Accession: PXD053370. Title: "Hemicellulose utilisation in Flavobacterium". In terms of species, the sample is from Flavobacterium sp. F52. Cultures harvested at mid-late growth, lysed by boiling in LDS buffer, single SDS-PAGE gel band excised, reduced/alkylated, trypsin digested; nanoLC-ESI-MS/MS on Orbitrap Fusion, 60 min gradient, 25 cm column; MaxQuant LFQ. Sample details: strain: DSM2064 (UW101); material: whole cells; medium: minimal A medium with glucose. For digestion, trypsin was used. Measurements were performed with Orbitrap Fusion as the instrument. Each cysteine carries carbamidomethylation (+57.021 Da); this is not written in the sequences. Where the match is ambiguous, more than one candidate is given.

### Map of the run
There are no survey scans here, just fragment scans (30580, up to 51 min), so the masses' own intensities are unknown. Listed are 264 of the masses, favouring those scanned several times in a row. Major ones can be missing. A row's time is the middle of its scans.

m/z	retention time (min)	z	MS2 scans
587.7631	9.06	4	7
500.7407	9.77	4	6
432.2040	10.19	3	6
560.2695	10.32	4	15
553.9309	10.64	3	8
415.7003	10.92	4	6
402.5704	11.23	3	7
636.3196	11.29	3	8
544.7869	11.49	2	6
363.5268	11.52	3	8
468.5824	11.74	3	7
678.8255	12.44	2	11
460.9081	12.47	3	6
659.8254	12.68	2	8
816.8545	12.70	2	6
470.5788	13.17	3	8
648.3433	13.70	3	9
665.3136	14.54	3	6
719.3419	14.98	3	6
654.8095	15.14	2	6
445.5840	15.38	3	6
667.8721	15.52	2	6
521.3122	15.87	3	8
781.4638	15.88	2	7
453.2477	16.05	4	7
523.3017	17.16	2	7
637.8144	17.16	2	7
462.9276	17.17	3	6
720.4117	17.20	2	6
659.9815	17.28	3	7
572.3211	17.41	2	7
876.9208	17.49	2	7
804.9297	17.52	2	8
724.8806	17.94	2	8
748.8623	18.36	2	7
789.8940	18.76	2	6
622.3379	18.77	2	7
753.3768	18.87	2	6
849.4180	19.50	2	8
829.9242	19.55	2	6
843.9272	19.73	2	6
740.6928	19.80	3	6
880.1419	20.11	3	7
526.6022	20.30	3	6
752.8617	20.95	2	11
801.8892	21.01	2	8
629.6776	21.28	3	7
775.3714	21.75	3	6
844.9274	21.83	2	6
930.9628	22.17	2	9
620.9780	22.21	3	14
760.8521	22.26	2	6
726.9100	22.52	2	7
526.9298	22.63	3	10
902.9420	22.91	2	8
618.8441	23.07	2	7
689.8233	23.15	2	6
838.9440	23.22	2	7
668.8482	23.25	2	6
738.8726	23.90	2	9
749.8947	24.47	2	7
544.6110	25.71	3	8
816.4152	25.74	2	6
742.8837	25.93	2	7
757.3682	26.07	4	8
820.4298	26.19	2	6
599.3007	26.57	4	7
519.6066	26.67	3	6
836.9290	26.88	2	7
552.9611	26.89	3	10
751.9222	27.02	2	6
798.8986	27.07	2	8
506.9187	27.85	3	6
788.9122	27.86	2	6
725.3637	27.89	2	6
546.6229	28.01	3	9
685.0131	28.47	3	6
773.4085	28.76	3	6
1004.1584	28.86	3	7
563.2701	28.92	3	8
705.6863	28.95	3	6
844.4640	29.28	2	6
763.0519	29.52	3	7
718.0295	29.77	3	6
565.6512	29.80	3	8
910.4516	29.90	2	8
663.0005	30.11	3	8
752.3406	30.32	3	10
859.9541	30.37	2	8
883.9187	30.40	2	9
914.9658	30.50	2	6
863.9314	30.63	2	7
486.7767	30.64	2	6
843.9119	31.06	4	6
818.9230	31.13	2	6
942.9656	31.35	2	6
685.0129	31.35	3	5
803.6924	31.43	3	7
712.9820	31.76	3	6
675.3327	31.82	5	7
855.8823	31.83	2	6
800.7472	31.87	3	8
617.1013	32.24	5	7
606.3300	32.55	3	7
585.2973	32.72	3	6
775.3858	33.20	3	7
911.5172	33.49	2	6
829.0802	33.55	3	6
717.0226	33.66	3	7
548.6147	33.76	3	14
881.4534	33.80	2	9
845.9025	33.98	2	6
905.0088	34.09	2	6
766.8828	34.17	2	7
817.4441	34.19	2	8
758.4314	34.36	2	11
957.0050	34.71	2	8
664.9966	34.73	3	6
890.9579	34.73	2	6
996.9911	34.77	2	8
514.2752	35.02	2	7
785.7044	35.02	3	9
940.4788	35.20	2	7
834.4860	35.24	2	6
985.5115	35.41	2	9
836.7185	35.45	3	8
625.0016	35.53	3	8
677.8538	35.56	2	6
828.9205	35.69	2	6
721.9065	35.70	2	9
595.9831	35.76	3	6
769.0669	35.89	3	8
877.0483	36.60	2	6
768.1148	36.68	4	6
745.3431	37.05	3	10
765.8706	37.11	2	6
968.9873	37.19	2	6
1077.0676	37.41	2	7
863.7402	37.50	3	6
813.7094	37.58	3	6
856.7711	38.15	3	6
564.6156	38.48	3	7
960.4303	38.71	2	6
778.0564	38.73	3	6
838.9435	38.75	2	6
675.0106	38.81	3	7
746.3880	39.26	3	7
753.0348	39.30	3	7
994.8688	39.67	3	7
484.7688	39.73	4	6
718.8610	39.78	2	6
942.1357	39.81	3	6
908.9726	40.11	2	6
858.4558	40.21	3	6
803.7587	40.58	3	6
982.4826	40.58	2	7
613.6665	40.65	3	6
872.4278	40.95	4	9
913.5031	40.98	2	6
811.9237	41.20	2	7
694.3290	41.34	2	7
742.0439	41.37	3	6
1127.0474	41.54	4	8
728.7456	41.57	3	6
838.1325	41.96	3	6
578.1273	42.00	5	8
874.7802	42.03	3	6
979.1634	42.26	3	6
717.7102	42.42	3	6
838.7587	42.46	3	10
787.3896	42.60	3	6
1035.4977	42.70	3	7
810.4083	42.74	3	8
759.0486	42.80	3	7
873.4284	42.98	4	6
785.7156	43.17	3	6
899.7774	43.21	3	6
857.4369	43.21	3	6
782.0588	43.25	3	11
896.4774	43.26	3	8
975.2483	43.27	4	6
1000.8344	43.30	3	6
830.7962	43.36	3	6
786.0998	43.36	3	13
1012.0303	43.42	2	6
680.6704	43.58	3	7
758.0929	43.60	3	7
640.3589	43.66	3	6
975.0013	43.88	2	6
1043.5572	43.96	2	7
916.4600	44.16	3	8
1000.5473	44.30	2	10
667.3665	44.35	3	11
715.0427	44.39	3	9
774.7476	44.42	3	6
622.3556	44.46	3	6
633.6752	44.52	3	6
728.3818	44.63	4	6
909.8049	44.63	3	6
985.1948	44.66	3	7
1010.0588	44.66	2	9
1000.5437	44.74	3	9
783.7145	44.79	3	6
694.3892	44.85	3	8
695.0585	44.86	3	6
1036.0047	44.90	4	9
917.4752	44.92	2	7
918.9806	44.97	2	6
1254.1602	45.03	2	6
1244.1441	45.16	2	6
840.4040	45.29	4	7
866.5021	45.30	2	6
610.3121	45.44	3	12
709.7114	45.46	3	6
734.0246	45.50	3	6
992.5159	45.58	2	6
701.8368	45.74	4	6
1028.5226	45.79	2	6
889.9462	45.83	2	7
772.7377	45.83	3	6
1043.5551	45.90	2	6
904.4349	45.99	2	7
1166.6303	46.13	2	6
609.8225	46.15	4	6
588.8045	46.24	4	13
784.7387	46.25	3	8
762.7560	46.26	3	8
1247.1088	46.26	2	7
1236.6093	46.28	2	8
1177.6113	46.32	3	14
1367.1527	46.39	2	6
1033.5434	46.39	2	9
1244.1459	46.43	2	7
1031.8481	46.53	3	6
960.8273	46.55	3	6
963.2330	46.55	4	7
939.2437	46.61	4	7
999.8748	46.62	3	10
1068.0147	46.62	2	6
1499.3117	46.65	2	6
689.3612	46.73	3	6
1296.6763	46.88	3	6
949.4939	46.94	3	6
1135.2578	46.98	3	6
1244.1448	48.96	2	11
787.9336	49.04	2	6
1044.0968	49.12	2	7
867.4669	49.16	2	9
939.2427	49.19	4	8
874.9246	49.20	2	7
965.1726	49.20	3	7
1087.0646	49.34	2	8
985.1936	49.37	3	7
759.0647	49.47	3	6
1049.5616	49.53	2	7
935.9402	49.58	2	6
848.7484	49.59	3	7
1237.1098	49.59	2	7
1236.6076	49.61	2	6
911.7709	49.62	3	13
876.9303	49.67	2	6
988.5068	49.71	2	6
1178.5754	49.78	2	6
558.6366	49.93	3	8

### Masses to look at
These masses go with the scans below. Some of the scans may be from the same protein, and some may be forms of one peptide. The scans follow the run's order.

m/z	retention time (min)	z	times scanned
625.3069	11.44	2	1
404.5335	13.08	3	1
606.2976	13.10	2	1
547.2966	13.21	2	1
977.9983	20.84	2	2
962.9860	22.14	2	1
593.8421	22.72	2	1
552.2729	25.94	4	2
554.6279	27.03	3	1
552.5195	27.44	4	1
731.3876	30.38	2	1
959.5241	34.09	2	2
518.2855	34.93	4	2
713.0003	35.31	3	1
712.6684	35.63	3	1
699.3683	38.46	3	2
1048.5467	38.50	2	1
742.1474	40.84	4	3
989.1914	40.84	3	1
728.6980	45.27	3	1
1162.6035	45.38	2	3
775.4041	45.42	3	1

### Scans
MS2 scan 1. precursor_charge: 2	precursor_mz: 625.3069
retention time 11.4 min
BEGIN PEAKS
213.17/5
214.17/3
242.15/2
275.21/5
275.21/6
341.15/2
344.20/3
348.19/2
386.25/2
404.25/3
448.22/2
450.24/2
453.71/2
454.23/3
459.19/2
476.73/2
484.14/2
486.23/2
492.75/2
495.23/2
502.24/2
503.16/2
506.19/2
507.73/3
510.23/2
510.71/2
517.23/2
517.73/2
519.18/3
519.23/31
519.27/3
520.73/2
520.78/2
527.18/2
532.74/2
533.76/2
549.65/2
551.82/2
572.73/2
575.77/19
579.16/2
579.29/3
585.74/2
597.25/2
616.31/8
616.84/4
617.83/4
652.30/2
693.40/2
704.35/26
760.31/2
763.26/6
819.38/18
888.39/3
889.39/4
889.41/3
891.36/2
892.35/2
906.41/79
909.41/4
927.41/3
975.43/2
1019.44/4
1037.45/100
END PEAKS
Best hit: VIMSDGQDEKK
Reliability: 0.99
Assignments:
y2: 275.21
y3: 404.25
y4: 519.27
y6: 704.35
y7: 819.38
y8: 906.41
y8²⁺: 453.71
y9: 1037.45
y9²⁺: 519.23
y10²⁺: 575.77
b3: 344.20
y8-NH3: 889.39
y9-H2O: 1019.44
y9-H2O²⁺: 510.23
y9-NH3²⁺: 510.71

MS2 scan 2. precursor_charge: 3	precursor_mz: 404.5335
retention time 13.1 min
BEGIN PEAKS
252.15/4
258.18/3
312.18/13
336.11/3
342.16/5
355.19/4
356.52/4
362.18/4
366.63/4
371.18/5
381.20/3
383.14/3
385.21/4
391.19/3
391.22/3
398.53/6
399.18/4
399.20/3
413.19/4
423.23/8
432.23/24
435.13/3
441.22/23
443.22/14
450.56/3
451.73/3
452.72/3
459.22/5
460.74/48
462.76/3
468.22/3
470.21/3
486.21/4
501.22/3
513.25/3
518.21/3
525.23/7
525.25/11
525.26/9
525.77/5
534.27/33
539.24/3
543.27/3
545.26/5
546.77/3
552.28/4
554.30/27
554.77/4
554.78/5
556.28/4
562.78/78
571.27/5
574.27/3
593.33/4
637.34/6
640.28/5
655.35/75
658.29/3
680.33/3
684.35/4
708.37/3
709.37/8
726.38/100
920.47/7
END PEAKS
Best hit: SGFGHATLEHR
Reliability: 0.99
Assignments:
y2: 312.18
y3: 441.22
y4: 554.30
y5: 655.35
y6: 726.38
y7²⁺: 432.23
y8: 920.47
y8²⁺: 460.74
y9²⁺: 534.27
y9³⁺: 356.52
y10²⁺: 562.78
b5: 486.21
b7: 658.29
y5-H2O: 637.34
y6-H2O: 708.37
y7-H2O²⁺: 423.23
y8-H2O²⁺: 451.73
y9-H2O²⁺: 525.26
b6-H2O: 539.24
b7-H2O: 640.28
precursor-H2O³⁺: 398.53
int. FGH: 342.16
int. GFGH: 399.18
int. FGHA: 413.19

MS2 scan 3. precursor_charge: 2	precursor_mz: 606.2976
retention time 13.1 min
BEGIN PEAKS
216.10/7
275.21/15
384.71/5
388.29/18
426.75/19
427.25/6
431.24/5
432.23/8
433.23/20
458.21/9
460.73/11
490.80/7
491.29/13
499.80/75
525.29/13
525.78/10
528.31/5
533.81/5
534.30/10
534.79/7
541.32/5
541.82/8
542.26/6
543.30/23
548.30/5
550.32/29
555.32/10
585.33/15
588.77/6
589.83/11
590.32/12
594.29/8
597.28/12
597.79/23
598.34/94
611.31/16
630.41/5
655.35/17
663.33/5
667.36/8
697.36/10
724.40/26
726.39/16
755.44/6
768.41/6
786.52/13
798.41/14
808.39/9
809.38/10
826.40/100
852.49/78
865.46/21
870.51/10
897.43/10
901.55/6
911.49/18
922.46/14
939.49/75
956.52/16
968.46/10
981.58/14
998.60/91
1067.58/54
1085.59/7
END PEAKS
Same neutral mass as scan 2, in a different charge state and at about the same time. The peaks in common include that scan's y5, y6, y7²⁺ and y8²⁺.
Best hit: SGFGHATLEHR
Reliability: 0.90
Assignments:
y5: 655.35
y6: 726.39
y7²⁺: 432.23
y8²⁺: 460.73
precursor-H2O²⁺: 597.28
precursor-NH3²⁺: 597.79

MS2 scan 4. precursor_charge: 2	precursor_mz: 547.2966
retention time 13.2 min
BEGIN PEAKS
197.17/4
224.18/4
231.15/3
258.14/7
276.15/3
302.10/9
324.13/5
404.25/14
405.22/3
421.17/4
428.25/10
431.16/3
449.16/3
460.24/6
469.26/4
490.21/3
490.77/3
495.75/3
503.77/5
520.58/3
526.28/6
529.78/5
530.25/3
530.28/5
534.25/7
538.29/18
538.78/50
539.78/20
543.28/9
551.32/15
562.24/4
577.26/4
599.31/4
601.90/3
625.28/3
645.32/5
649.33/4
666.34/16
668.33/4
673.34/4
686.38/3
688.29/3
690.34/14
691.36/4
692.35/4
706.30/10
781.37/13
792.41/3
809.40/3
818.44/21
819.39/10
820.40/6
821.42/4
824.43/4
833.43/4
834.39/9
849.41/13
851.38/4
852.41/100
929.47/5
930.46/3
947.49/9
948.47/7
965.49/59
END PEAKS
Best hit: KLADDFKEK
Reliability: 0.99
Assignments:
y2: 276.15
y3: 404.25
y4: 551.32
y5: 666.34
y6: 781.37
y7: 852.41
y8: 965.49
b4: 428.25
b5: 543.28
b6: 690.34
b7: 818.44
b8: 947.49
y2-H2O: 258.14
y7-H2O: 834.39
y8-NH3: 948.47
b2-H2O: 224.18
b8-H2O: 929.47
b8-NH3: 930.46
precursor-H2O²⁺: 538.29
precursor-NH3²⁺: 538.78
int. ADD: 302.10
int. ADDF: 449.16

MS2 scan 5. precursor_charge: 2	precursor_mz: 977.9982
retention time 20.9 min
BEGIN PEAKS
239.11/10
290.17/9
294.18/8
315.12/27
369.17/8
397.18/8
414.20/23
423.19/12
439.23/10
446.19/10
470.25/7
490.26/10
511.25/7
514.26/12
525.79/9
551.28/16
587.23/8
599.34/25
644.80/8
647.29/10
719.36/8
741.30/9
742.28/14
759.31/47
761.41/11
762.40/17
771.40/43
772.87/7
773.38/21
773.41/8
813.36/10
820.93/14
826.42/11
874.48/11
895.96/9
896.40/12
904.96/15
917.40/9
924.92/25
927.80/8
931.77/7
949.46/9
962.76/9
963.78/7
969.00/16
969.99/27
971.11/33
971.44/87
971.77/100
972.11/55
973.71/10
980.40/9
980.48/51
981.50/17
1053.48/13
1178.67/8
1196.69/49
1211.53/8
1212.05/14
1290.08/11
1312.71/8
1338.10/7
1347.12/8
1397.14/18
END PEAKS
Best hit: ANEVTEDPPKIEELKDK
Reliability: 0.90
Assignments:
y6: 761.41
y7: 874.48
y10: 1196.69
y13²⁺: 771.40
y14²⁺: 820.93
b3: 315.12
b4: 414.20
b7: 759.31
b16²⁺: 904.96
y10-H2O: 1178.67
y13-H2O²⁺: 762.40
b4-NH3: 397.18
b7-H2O: 741.30
b7-NH3: 742.28
b16-H2O²⁺: 895.96
precursor-H2O²⁺: 969.00

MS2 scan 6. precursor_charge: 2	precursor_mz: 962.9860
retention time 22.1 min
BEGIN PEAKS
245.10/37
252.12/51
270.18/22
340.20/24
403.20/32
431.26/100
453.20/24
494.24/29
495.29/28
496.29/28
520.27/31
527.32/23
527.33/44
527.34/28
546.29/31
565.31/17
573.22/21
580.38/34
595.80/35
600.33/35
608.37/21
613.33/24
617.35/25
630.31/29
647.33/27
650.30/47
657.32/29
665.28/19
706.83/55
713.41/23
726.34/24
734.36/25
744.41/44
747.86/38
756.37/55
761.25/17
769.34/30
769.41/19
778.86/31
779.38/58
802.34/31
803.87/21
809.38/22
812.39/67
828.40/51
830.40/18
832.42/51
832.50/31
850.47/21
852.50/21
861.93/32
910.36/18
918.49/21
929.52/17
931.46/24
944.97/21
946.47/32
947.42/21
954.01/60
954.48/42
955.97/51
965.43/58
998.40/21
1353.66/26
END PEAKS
Best hit: GLVVGSISHDQNATDQVGK
Reliability: 0.99
Assignments:
y4: 431.26
y5: 546.29
y6: 647.33
y8: 832.42
y12²⁺: 650.30
y13²⁺: 706.83
y15²⁺: 778.86
y16²⁺: 828.40
b3: 270.18
b8: 713.41
b9: 850.47
b15²⁺: 747.86
y6-NH3: 630.31
b6-H2O: 495.29
b7-H2O: 608.37
precursor-NH3²⁺: 954.48

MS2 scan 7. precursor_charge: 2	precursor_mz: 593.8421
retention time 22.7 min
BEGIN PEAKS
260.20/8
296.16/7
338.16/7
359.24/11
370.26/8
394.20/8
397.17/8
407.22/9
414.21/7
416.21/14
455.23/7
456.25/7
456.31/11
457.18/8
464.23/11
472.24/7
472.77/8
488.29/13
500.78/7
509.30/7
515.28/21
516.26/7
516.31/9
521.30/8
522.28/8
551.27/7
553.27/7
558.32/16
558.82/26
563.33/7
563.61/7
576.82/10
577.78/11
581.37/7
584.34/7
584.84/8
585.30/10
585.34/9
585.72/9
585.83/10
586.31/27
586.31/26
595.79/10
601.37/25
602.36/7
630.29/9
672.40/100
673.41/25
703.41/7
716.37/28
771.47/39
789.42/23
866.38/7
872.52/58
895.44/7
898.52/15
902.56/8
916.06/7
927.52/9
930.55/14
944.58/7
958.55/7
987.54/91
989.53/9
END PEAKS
Best hit: AKDTVALEALR
Reliability: 0.99
Assignments:
y3: 359.24
y4: 488.29
y5: 601.37
y6: 672.40
y7: 771.47
y8: 872.52
y9: 987.54
y10²⁺: 558.32
b4: 416.21
b5: 515.28
b6: 586.31
y5-NH3: 584.34
precursor-H2O²⁺: 584.84
precursor-NH3²⁺: 585.34

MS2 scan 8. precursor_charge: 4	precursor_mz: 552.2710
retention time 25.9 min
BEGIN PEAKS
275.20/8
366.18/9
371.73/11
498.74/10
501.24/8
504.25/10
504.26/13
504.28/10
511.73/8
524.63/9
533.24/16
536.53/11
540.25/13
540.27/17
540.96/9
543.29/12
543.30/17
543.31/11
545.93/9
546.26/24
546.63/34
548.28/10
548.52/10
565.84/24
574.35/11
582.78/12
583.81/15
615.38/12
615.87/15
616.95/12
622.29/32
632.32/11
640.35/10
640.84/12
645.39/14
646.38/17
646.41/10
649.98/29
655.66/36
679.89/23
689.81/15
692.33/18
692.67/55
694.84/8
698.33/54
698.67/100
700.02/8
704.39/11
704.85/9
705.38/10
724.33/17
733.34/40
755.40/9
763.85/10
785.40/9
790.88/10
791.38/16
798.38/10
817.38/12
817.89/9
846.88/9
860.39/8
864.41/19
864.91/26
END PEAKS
Best hit: IEVHFGDENGEKFSLNDKK
Reliability: 0.90
Assignments:
y2: 275.20
y4: 504.28
y6: 704.39
y12²⁺: 704.85
y14²⁺: 790.88
y15²⁺: 864.41
y16³⁺: 622.29
y18³⁺: 698.33
b7: 798.38
y18³⁺ iso1: 698.67
y14²⁺ iso1: 791.38
y15²⁺ iso1: 864.91

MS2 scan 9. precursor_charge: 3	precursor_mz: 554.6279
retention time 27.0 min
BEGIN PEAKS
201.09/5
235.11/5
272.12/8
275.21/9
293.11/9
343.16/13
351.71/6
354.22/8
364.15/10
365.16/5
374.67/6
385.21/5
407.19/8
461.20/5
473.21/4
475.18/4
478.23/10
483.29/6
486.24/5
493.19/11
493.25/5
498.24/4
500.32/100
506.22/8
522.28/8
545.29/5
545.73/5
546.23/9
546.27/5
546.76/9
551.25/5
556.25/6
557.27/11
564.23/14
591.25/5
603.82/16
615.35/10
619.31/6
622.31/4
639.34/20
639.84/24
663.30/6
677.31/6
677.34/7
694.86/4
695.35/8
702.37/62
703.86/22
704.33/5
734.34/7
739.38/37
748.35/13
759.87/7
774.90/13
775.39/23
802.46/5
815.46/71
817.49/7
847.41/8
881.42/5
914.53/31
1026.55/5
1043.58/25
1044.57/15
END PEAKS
Best hit: LAAEAYEVLSDPQKK
Reliability: 0.99
Assignments:
y2: 275.21
y4: 500.32
y5: 615.35
y6: 702.37
y7: 815.46
y8: 914.53
y9: 1043.58
y9²⁺: 522.28
y10²⁺: 603.82
y11²⁺: 639.34
y12²⁺: 703.86
y13²⁺: 739.38
y13³⁺: 493.25
y14²⁺: 774.90
b4: 385.21
b6: 619.31
b7: 748.35
b8: 847.41
y4-NH3: 483.29
y9-NH3: 1026.55
y12-H2O²⁺: 694.86
y12-NH3²⁺: 695.35
int. AY: 235.11
int. AAE: 272.12
int. YE: 293.11
int. AAEA: 343.16
int. EAY: 364.15
int. EAYE: 493.19
y11²⁺ iso1: 639.84
y14²⁺ iso1: 775.39

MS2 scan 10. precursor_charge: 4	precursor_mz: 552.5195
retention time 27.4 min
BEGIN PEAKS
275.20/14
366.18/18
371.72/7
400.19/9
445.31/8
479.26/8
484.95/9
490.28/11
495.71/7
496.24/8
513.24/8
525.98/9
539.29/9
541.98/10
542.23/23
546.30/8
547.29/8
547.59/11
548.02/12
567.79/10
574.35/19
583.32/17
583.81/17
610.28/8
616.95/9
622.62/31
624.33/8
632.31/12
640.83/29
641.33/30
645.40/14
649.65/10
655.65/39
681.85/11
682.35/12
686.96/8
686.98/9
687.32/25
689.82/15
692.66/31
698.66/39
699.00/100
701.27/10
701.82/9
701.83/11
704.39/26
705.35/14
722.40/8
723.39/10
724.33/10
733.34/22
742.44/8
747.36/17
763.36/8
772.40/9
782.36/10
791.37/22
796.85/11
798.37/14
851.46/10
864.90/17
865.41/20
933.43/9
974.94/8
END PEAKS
Relative to scan 8, the neutral mass is about 0.99 Da heavier. The peaks in common include that scan's b7, y2 and y6. Shifted by that mass, divided by the ion's charge: scan 8's y12²⁺ to 705.35, y14²⁺ to 791.37, y15²⁺ to 864.90, y16³⁺ to 622.62, y18³⁺ to 698.66.
Best hit: IEVHFGDEN(deam)GEKFSLNDKK
Reliability: 0.95
Assignments:
y2: 275.20
y6: 704.39
y7: 851.46
y8²⁺: 490.28
y10²⁺: 583.32
y11²⁺: 640.83
y12²⁺: 705.35
y14²⁺: 791.37
y15²⁺: 864.90
y16²⁺: 933.43
y16³⁺: 622.62
y17³⁺: 655.65
y18³⁺: 698.66
b4: 479.26
b7: 798.37
y11-NH3²⁺: 632.31
y14-H2O²⁺: 782.36
precursor-H2O⁴⁺: 548.02
int. EVH: 366.18
int. EVHF: 513.24
y11²⁺ iso1: 641.33
y15²⁺ iso1: 865.41

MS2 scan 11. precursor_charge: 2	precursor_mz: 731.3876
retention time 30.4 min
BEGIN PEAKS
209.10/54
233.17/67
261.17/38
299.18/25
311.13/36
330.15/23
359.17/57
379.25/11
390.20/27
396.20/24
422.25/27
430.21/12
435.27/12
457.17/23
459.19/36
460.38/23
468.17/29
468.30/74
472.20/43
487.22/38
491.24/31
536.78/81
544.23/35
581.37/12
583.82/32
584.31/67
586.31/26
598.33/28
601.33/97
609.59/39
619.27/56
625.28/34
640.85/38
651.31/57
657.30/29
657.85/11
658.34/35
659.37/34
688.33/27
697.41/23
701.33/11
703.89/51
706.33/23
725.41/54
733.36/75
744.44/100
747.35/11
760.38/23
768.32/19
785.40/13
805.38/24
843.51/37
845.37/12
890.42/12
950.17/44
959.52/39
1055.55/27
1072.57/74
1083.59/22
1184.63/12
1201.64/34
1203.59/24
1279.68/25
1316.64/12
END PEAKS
Best hit: FIENDVYIAHLK
Reliability: 0.99
Assignments:
y5: 581.37
y6: 744.44
y7: 843.51
y7²⁺: 422.25
y9: 1072.57
y9²⁺: 536.78
y10: 1201.64
y11²⁺: 657.85
b3: 390.20
b5: 619.27
b11²⁺: 658.34
y9-NH3: 1055.55
b4-NH3: 487.22
a2: 233.17
int. IAHL: 435.27

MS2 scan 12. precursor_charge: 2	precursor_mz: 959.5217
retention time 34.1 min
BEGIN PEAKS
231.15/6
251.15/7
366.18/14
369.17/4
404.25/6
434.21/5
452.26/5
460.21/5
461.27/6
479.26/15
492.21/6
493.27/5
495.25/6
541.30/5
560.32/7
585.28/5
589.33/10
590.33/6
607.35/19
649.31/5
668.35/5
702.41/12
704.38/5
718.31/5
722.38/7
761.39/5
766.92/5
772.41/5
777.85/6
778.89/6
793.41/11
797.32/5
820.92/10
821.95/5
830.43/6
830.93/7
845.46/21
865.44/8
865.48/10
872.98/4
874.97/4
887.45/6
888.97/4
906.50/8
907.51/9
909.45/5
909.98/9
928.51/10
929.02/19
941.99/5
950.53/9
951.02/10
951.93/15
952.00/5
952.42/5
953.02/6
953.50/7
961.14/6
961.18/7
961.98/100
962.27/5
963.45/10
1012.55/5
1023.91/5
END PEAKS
Best hit: VEHIKDAIFYLQGSGIK
Reliability: 0.99
Assignments:
y4: 404.25
y5: 461.27
y6: 589.33
y7: 702.41
y8: 865.48
y9: 1012.55
y15²⁺: 845.46
y16²⁺: 909.98
b3: 366.18
b4: 479.26
b5: 607.35
b6: 722.38
b7: 793.41
b8: 906.50
b5-NH3: 590.33
b6-H2O: 704.38
b15-H2O²⁺: 820.92
precursor-H2O²⁺: 950.53
precursor-NH3²⁺: 951.02
int. AIFY: 495.25
b8 iso1: 907.51

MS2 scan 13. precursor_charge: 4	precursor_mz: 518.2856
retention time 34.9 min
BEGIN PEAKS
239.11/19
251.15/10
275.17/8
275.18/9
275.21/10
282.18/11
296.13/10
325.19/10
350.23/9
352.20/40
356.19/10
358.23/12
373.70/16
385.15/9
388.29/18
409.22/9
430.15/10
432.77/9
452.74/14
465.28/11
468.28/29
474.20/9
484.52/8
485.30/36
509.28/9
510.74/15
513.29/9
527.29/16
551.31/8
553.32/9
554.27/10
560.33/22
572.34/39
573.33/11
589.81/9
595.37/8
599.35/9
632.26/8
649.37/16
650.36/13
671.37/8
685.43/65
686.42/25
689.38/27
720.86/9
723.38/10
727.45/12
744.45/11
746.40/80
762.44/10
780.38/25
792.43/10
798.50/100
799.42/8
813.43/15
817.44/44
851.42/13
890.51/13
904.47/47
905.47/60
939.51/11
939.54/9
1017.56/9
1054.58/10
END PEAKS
Best hit: IQKPIFYYLSAGEGDIKK
Reliability: 0.99
Assignments:
y2: 275.21
y3: 388.29
y5: 560.33
y6: 689.38
y7: 746.40
y7²⁺: 373.70
y8: 817.44
y8²⁺: 409.22
y9: 904.47
y9²⁺: 452.74
y10: 1017.56
y10²⁺: 509.28
b6: 727.45
b7: 890.51
b8²⁺: 527.29
y4-H2O: 485.30
y6-H2O: 671.37
y8-H2O: 799.42
b5-NH3²⁺: 282.18
int. FYY: 474.20

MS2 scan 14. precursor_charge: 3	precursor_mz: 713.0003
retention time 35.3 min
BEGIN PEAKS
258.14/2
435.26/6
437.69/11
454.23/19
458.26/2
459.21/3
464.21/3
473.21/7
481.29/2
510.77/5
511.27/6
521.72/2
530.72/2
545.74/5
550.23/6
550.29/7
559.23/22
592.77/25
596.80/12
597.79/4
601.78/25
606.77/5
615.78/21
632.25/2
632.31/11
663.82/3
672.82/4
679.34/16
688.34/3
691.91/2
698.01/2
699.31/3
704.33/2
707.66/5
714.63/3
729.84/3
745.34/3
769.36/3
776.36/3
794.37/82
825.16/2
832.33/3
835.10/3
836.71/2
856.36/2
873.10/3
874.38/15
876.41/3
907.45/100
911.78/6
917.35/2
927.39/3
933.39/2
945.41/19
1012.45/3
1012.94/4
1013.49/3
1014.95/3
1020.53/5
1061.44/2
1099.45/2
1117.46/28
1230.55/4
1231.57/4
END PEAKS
Best hit: LSEKGDDEAN(deam)GIIDEDFLR
Reliability: 0.98
Assignments:
y3: 435.26
y4: 550.29
y5: 679.34
y6: 794.37
y7: 907.45
y7²⁺: 454.23
y8: 1020.53
y8²⁺: 510.77
y10²⁺: 596.80
y11²⁺: 632.31
y18²⁺: 1012.45
b4: 458.26
b5²⁺: 258.14
b7: 745.34
b8: 874.38
b8²⁺: 437.69
b9: 945.41
b9²⁺: 473.21
b10²⁺: 530.72
b11: 1117.46
b11²⁺: 559.23
b12: 1230.55
b12²⁺: 615.78
b14²⁺: 729.84
y6-H2O: 776.36
b8-H2O: 856.36
b9-H2O: 927.39
b9-H2O²⁺: 464.21
b10-H2O²⁺: 521.72
b11-H2O: 1099.45
b11-H2O²⁺: 550.23
b12-H2O²⁺: 606.77
y8²⁺ iso1: 511.27

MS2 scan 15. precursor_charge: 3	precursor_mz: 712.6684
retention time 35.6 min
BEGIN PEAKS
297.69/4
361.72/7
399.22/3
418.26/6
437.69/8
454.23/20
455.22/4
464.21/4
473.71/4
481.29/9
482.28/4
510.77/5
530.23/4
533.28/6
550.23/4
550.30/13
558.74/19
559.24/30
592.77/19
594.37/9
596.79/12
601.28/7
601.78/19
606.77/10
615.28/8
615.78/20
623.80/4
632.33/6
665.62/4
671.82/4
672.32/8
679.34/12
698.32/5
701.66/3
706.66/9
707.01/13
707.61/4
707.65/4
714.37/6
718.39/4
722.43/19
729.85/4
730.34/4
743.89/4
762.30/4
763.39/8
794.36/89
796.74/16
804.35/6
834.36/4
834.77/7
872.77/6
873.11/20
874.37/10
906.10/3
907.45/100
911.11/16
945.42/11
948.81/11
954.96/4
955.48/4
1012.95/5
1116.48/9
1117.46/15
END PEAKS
Compared with scan 14, the neutral mass is about 1.00 Da lighter. Shared peaks include that scan's b8²⁺, b9, y4, y5, y6, y7, y7²⁺ and y8²⁺. Moved by the same mass, divided by the ion's charge: scan 14's b10²⁺ to 530.23, b11 to 1116.48, b11²⁺ to 558.74, b12²⁺ to 615.28.
Best hit: LSEKGDDEANGIIDEDFLR
Reliability: 0.90
Assignments:
y4: 550.30
y5: 679.34
y6: 794.36
y7: 907.45
y7²⁺: 454.23
y8²⁺: 510.77
b8: 874.37
b8²⁺: 437.69
b9: 945.42
b10²⁺: 530.23
b11: 1116.48
b11²⁺: 558.74
b12²⁺: 615.28
b13²⁺: 671.82
b9-H2O²⁺: 464.21
b11-NH3²⁺: 550.23
b12-NH3²⁺: 606.77
precursor-NH3³⁺: 707.01
int. GIID: 399.22

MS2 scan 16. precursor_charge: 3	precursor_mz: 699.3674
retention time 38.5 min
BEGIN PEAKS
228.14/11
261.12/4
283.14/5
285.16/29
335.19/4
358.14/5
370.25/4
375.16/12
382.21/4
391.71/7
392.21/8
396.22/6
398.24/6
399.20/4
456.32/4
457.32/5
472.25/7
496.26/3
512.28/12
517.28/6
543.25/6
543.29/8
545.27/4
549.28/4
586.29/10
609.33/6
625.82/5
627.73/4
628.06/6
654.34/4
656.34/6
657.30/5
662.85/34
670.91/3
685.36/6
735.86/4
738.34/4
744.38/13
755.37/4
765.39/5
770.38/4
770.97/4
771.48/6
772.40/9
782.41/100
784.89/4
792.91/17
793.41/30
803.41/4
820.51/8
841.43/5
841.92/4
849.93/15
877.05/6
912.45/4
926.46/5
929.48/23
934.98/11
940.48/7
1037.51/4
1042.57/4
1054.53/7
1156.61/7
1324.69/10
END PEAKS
Best hit: NLGINPYPANLFPVNHTSK
Reliability: 0.99
Assignments:
y3: 335.19
y4: 472.25
y5: 586.29
y6: 685.36
y7: 782.41
y7²⁺: 391.71
y8: 929.48
y9: 1042.57
y10: 1156.61
y12: 1324.69
y12²⁺: 662.85
y13²⁺: 744.38
y14²⁺: 792.91
y15²⁺: 849.93
y17²⁺: 934.98
b2: 228.14
b3: 285.16
b4: 398.24
b5: 512.28
b6: 609.33
b7: 772.40
b9: 940.48
b10: 1054.53
y7-NH3: 765.39
y8-NH3: 912.45
y12-NH3²⁺: 654.34
y13-NH3²⁺: 735.86
y17-NH3²⁺: 926.46
b7-NH3: 755.37
b10-NH3: 1037.51
int. PY: 261.12
int. PAN: 283.14
int. NPY: 375.16
int. GINP: 382.21
int. PANL: 396.22
int. PYPAN: 543.25
int. PANLF: 543.29
int. PVNHT: 549.28
y14²⁺ iso1: 793.41

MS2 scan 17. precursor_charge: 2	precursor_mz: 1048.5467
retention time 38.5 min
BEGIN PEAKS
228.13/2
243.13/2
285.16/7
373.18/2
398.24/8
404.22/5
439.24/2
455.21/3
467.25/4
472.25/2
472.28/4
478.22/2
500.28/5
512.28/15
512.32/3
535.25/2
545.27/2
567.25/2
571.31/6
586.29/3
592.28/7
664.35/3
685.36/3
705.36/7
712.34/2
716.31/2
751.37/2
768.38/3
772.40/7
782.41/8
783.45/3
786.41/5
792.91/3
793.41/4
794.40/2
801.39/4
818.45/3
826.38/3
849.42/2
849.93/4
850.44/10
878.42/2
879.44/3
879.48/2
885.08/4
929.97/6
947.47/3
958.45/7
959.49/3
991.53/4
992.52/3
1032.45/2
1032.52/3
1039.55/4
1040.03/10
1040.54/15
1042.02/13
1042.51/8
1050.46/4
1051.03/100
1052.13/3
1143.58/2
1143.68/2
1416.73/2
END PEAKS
The same neutral mass as scan 16, at another charge and at about the same time. Shared peaks include that scan's b5, b7, y4, y5, y6, y7, y14²⁺ and y15²⁺.
Best hit: NLGINPYPANLFPVNHTSK
Reliability: 0.99
Assignments:
y4: 472.25
y5: 586.29
y6: 685.36
y7: 782.41
y14²⁺: 792.91
y15²⁺: 849.93
y18²⁺: 991.53
b2: 228.13
b3: 285.16
b4: 398.24
b5: 512.28
b7: 772.40
precursor-H2O²⁺: 1039.55
precursor-NH3²⁺: 1040.03
y14²⁺ iso1: 793.41
precursor-NH3²⁺ iso1: 1040.54

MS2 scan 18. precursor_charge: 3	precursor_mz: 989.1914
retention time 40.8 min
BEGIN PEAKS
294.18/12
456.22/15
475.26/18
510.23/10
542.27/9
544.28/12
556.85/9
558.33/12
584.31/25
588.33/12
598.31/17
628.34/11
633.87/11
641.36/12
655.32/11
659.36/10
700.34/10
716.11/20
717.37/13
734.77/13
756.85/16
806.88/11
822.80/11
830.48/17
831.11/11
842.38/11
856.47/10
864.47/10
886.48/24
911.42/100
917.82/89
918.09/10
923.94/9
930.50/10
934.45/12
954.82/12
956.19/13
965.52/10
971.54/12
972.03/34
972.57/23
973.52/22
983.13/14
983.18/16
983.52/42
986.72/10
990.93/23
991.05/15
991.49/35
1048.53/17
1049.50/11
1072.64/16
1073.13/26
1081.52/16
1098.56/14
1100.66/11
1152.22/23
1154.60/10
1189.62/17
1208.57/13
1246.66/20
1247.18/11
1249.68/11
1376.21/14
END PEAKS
Best hit: TLPYIALVTKPGVTMADLGIPDDGDHKK
Reliability: 0.90
Assignments:
y5: 584.31
y8: 911.42
y8²⁺: 456.22
y10: 1081.52
y12²⁺: 655.32
y15²⁺: 806.88
y23²⁺: 1189.62
y26²⁺: 1376.21
y26³⁺: 917.82
b4: 475.26
b5: 588.33
b9: 972.57
b10: 1100.66
b17²⁺: 886.48
b19²⁺: 971.54
b3-H2O: 294.18
b6-H2O: 641.36
precursor-H2O³⁺: 983.18
precursor-NH3³⁺: 983.52
int. PYIAL: 558.33

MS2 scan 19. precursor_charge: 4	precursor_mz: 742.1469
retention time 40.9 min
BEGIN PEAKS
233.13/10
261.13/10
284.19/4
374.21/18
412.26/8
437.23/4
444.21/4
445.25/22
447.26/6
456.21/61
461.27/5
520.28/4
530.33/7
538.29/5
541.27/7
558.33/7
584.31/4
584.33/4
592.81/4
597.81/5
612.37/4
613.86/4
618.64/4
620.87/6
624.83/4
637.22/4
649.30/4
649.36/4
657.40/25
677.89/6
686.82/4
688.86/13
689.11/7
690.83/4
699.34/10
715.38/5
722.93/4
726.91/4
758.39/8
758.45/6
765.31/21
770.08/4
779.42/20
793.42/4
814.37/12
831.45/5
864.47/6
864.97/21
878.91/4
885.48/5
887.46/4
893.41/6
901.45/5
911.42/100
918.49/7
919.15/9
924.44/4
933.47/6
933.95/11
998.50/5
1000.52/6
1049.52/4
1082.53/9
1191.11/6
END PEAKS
Same neutral mass as scan 18, in a different charge state and at about the same time. Shared peaks include scan 18's y5, y8 and y8²⁺.
Best hit: TLPYIALVTKPGVTMADLGIPDDGDHKK
Reliability: 0.90
Assignments:
y3: 412.26
y5: 584.31
y6: 699.34
y7: 814.37
y8: 911.42
y8²⁺: 456.21
y10²⁺: 541.27
y11²⁺: 597.81
y13²⁺: 690.83
y18²⁺: 933.47
y23³⁺: 793.42
y25³⁺: 885.48
y8-H2O: 893.41
y18-H2O²⁺: 924.44
a3: 284.19
int. LPY: 374.21
int. PYIA: 445.25
int. YIAL: 461.27
int. PYIAL: 558.33
int. PDDGDH: 637.22
int. PYIALV: 657.40

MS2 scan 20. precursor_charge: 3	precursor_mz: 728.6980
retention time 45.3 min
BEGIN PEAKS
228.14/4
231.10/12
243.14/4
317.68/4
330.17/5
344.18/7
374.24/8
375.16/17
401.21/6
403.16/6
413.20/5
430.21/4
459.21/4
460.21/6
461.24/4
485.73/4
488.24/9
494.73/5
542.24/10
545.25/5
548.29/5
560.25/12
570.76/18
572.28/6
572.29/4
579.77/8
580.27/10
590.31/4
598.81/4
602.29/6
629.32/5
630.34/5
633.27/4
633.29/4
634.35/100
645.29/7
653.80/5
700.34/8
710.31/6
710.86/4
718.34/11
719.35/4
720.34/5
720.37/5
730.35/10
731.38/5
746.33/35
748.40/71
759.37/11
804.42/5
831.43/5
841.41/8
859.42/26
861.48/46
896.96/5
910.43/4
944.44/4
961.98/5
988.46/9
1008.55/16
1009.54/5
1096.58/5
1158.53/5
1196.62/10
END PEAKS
Best hit: TELDTWIETSFLNPYNIK
Reliability: 0.99
Assignments:
y3: 374.24
y5: 634.35
y5²⁺: 317.68
y6: 748.40
y7: 861.48
y8: 1008.55
y9²⁺: 548.29
y10: 1196.62
y10²⁺: 598.81
b2: 231.10
b3: 344.18
b4: 459.21
b5: 560.25
b6: 746.33
b7: 859.42
b8: 988.46
y6-NH3: 731.38
y10-NH3²⁺: 590.31
y13-NH3²⁺: 804.42
b5-H2O: 542.24
b7-H2O: 841.41
b10-H2O: 1158.53
a6: 718.34
a7: 831.43
int. NPY: 375.16
int. DTW: 403.16

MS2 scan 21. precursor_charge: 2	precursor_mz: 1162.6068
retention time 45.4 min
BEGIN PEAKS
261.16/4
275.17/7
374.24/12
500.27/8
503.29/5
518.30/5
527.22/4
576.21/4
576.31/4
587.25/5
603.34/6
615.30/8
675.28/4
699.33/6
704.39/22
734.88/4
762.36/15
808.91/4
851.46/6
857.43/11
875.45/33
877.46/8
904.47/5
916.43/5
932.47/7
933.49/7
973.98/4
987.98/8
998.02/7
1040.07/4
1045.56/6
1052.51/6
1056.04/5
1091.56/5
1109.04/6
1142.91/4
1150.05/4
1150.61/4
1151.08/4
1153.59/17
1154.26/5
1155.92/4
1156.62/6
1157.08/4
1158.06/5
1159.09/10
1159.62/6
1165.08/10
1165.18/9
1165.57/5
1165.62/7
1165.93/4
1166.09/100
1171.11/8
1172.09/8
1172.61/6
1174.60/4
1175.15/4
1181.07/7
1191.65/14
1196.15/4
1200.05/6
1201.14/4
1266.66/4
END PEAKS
Best hit: LTDLGDFIGIEGELFTTQVGAK
Reliability: 0.99
Assignments:
y3: 275.17
y4: 374.24
y6: 603.34
y7: 704.39
y8: 851.46
y11: 1150.61
y19²⁺: 998.02
b5: 500.27
b6: 615.30
b7: 762.36
b8: 875.45
b9: 932.47
b10: 1045.56
b11: 1174.60
y17-NH3²⁺: 904.47
b8-H2O: 857.43
precursor-H2O²⁺: 1153.59

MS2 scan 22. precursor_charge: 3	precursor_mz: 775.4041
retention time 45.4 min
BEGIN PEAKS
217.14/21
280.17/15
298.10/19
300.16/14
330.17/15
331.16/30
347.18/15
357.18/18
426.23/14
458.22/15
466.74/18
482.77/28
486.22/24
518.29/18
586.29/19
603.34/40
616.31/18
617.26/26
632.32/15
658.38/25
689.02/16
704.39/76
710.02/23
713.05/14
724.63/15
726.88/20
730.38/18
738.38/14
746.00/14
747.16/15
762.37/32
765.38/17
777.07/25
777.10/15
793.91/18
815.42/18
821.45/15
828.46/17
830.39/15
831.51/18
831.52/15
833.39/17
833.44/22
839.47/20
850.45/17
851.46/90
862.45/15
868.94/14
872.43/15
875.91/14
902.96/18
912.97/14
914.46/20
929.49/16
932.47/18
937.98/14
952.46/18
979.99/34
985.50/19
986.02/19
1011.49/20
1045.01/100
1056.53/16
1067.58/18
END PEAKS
Same neutral mass as scan 21, at another charge and at about the same time. Recurring here: scan 21's b7, b9, y6, y7 and y8.
Best hit: LTDLGDFIGIEGELFTTQVGAK
Reliability: 0.90
Assignments:
y6: 603.34
y7: 704.39
y8: 851.46
y8²⁺: 426.23
y9²⁺: 482.77
y17²⁺: 912.97
b3: 330.17
b7: 762.37
b9: 932.47
y8-H2O: 833.44
b9-H2O: 914.46
int. TTQ: 331.16

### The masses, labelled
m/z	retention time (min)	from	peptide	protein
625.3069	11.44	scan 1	VIMSDGQDEKK	-
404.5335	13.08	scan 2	SGFGHATLEHR	Signal transduction histidine kinase LytS (A0A444W067)
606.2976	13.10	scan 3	SGFGHATLEHR	Signal transduction histidine kinase LytS (A0A444W067)
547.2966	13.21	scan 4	KLADDFKEK	-
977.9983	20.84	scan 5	ANEVTEDPPKIEELKDK	-
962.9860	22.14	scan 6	GLVVGSISHDQNATDQVGK	-
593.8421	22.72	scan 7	AKDTVALEALR	Yqey-like protein (A0AAC9CZZ6)
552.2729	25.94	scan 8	IEVHFGDENGEKFSLNDKK	-
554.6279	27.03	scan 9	LAAEAYEVLSDPQKK	dnaJ
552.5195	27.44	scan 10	IEVHFGDEN(deam)GEKFSLNDKK	-
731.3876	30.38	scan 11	FIENDVYIAHLK	Signal transduction histidine kinase LytS (A0A444W067)
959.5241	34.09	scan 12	VEHIKDAIFYLQGSGIK	TrmH family tRNA/rRNA methyltransferase (A0AAC9D093)
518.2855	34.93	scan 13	IQKPIFYYLSAGEGDIKK	-
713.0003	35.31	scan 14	LSEKGDDEAN(deam)GIIDEDFLR	lysS
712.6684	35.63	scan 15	LSEKGDDEANGIIDEDFLR	lysS
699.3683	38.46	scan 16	NLGINPYPANLFPVNHTSK	lysS
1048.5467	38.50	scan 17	NLGINPYPANLFPVNHTSK	lysS
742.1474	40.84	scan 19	TLPYIALVTKPGVTMADLGIPDDGDHKK	-
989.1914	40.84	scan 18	TLPYIALVTKPGVTMADLGIPDDGDHKK	-
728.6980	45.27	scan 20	TELDTWIETSFLNPYNIK	-
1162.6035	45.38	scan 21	LTDLGDFIGIEGELFTTQVGAK	lysS
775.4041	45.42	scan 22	LTDLGDFIGIEGELFTTQVGAK	lysS

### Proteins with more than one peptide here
- Scans 2, 3 and 11: 2 peptides of Signal transduction histidine kinase LytS (NU08_1589, A0A444W067, Flavobacterium anhuiense). These scans cover residues 203-213 and 227-238 of its 253 residues.
- Scans 14, 15, 16, 17, 21 and 22: 3 peptides of Lysine--tRNA ligase (lysS, A0A444W0X9, Flavobacterium anhuiense). These scans cover residues 19-37, 101-122 and 438-456 of its 567 residues.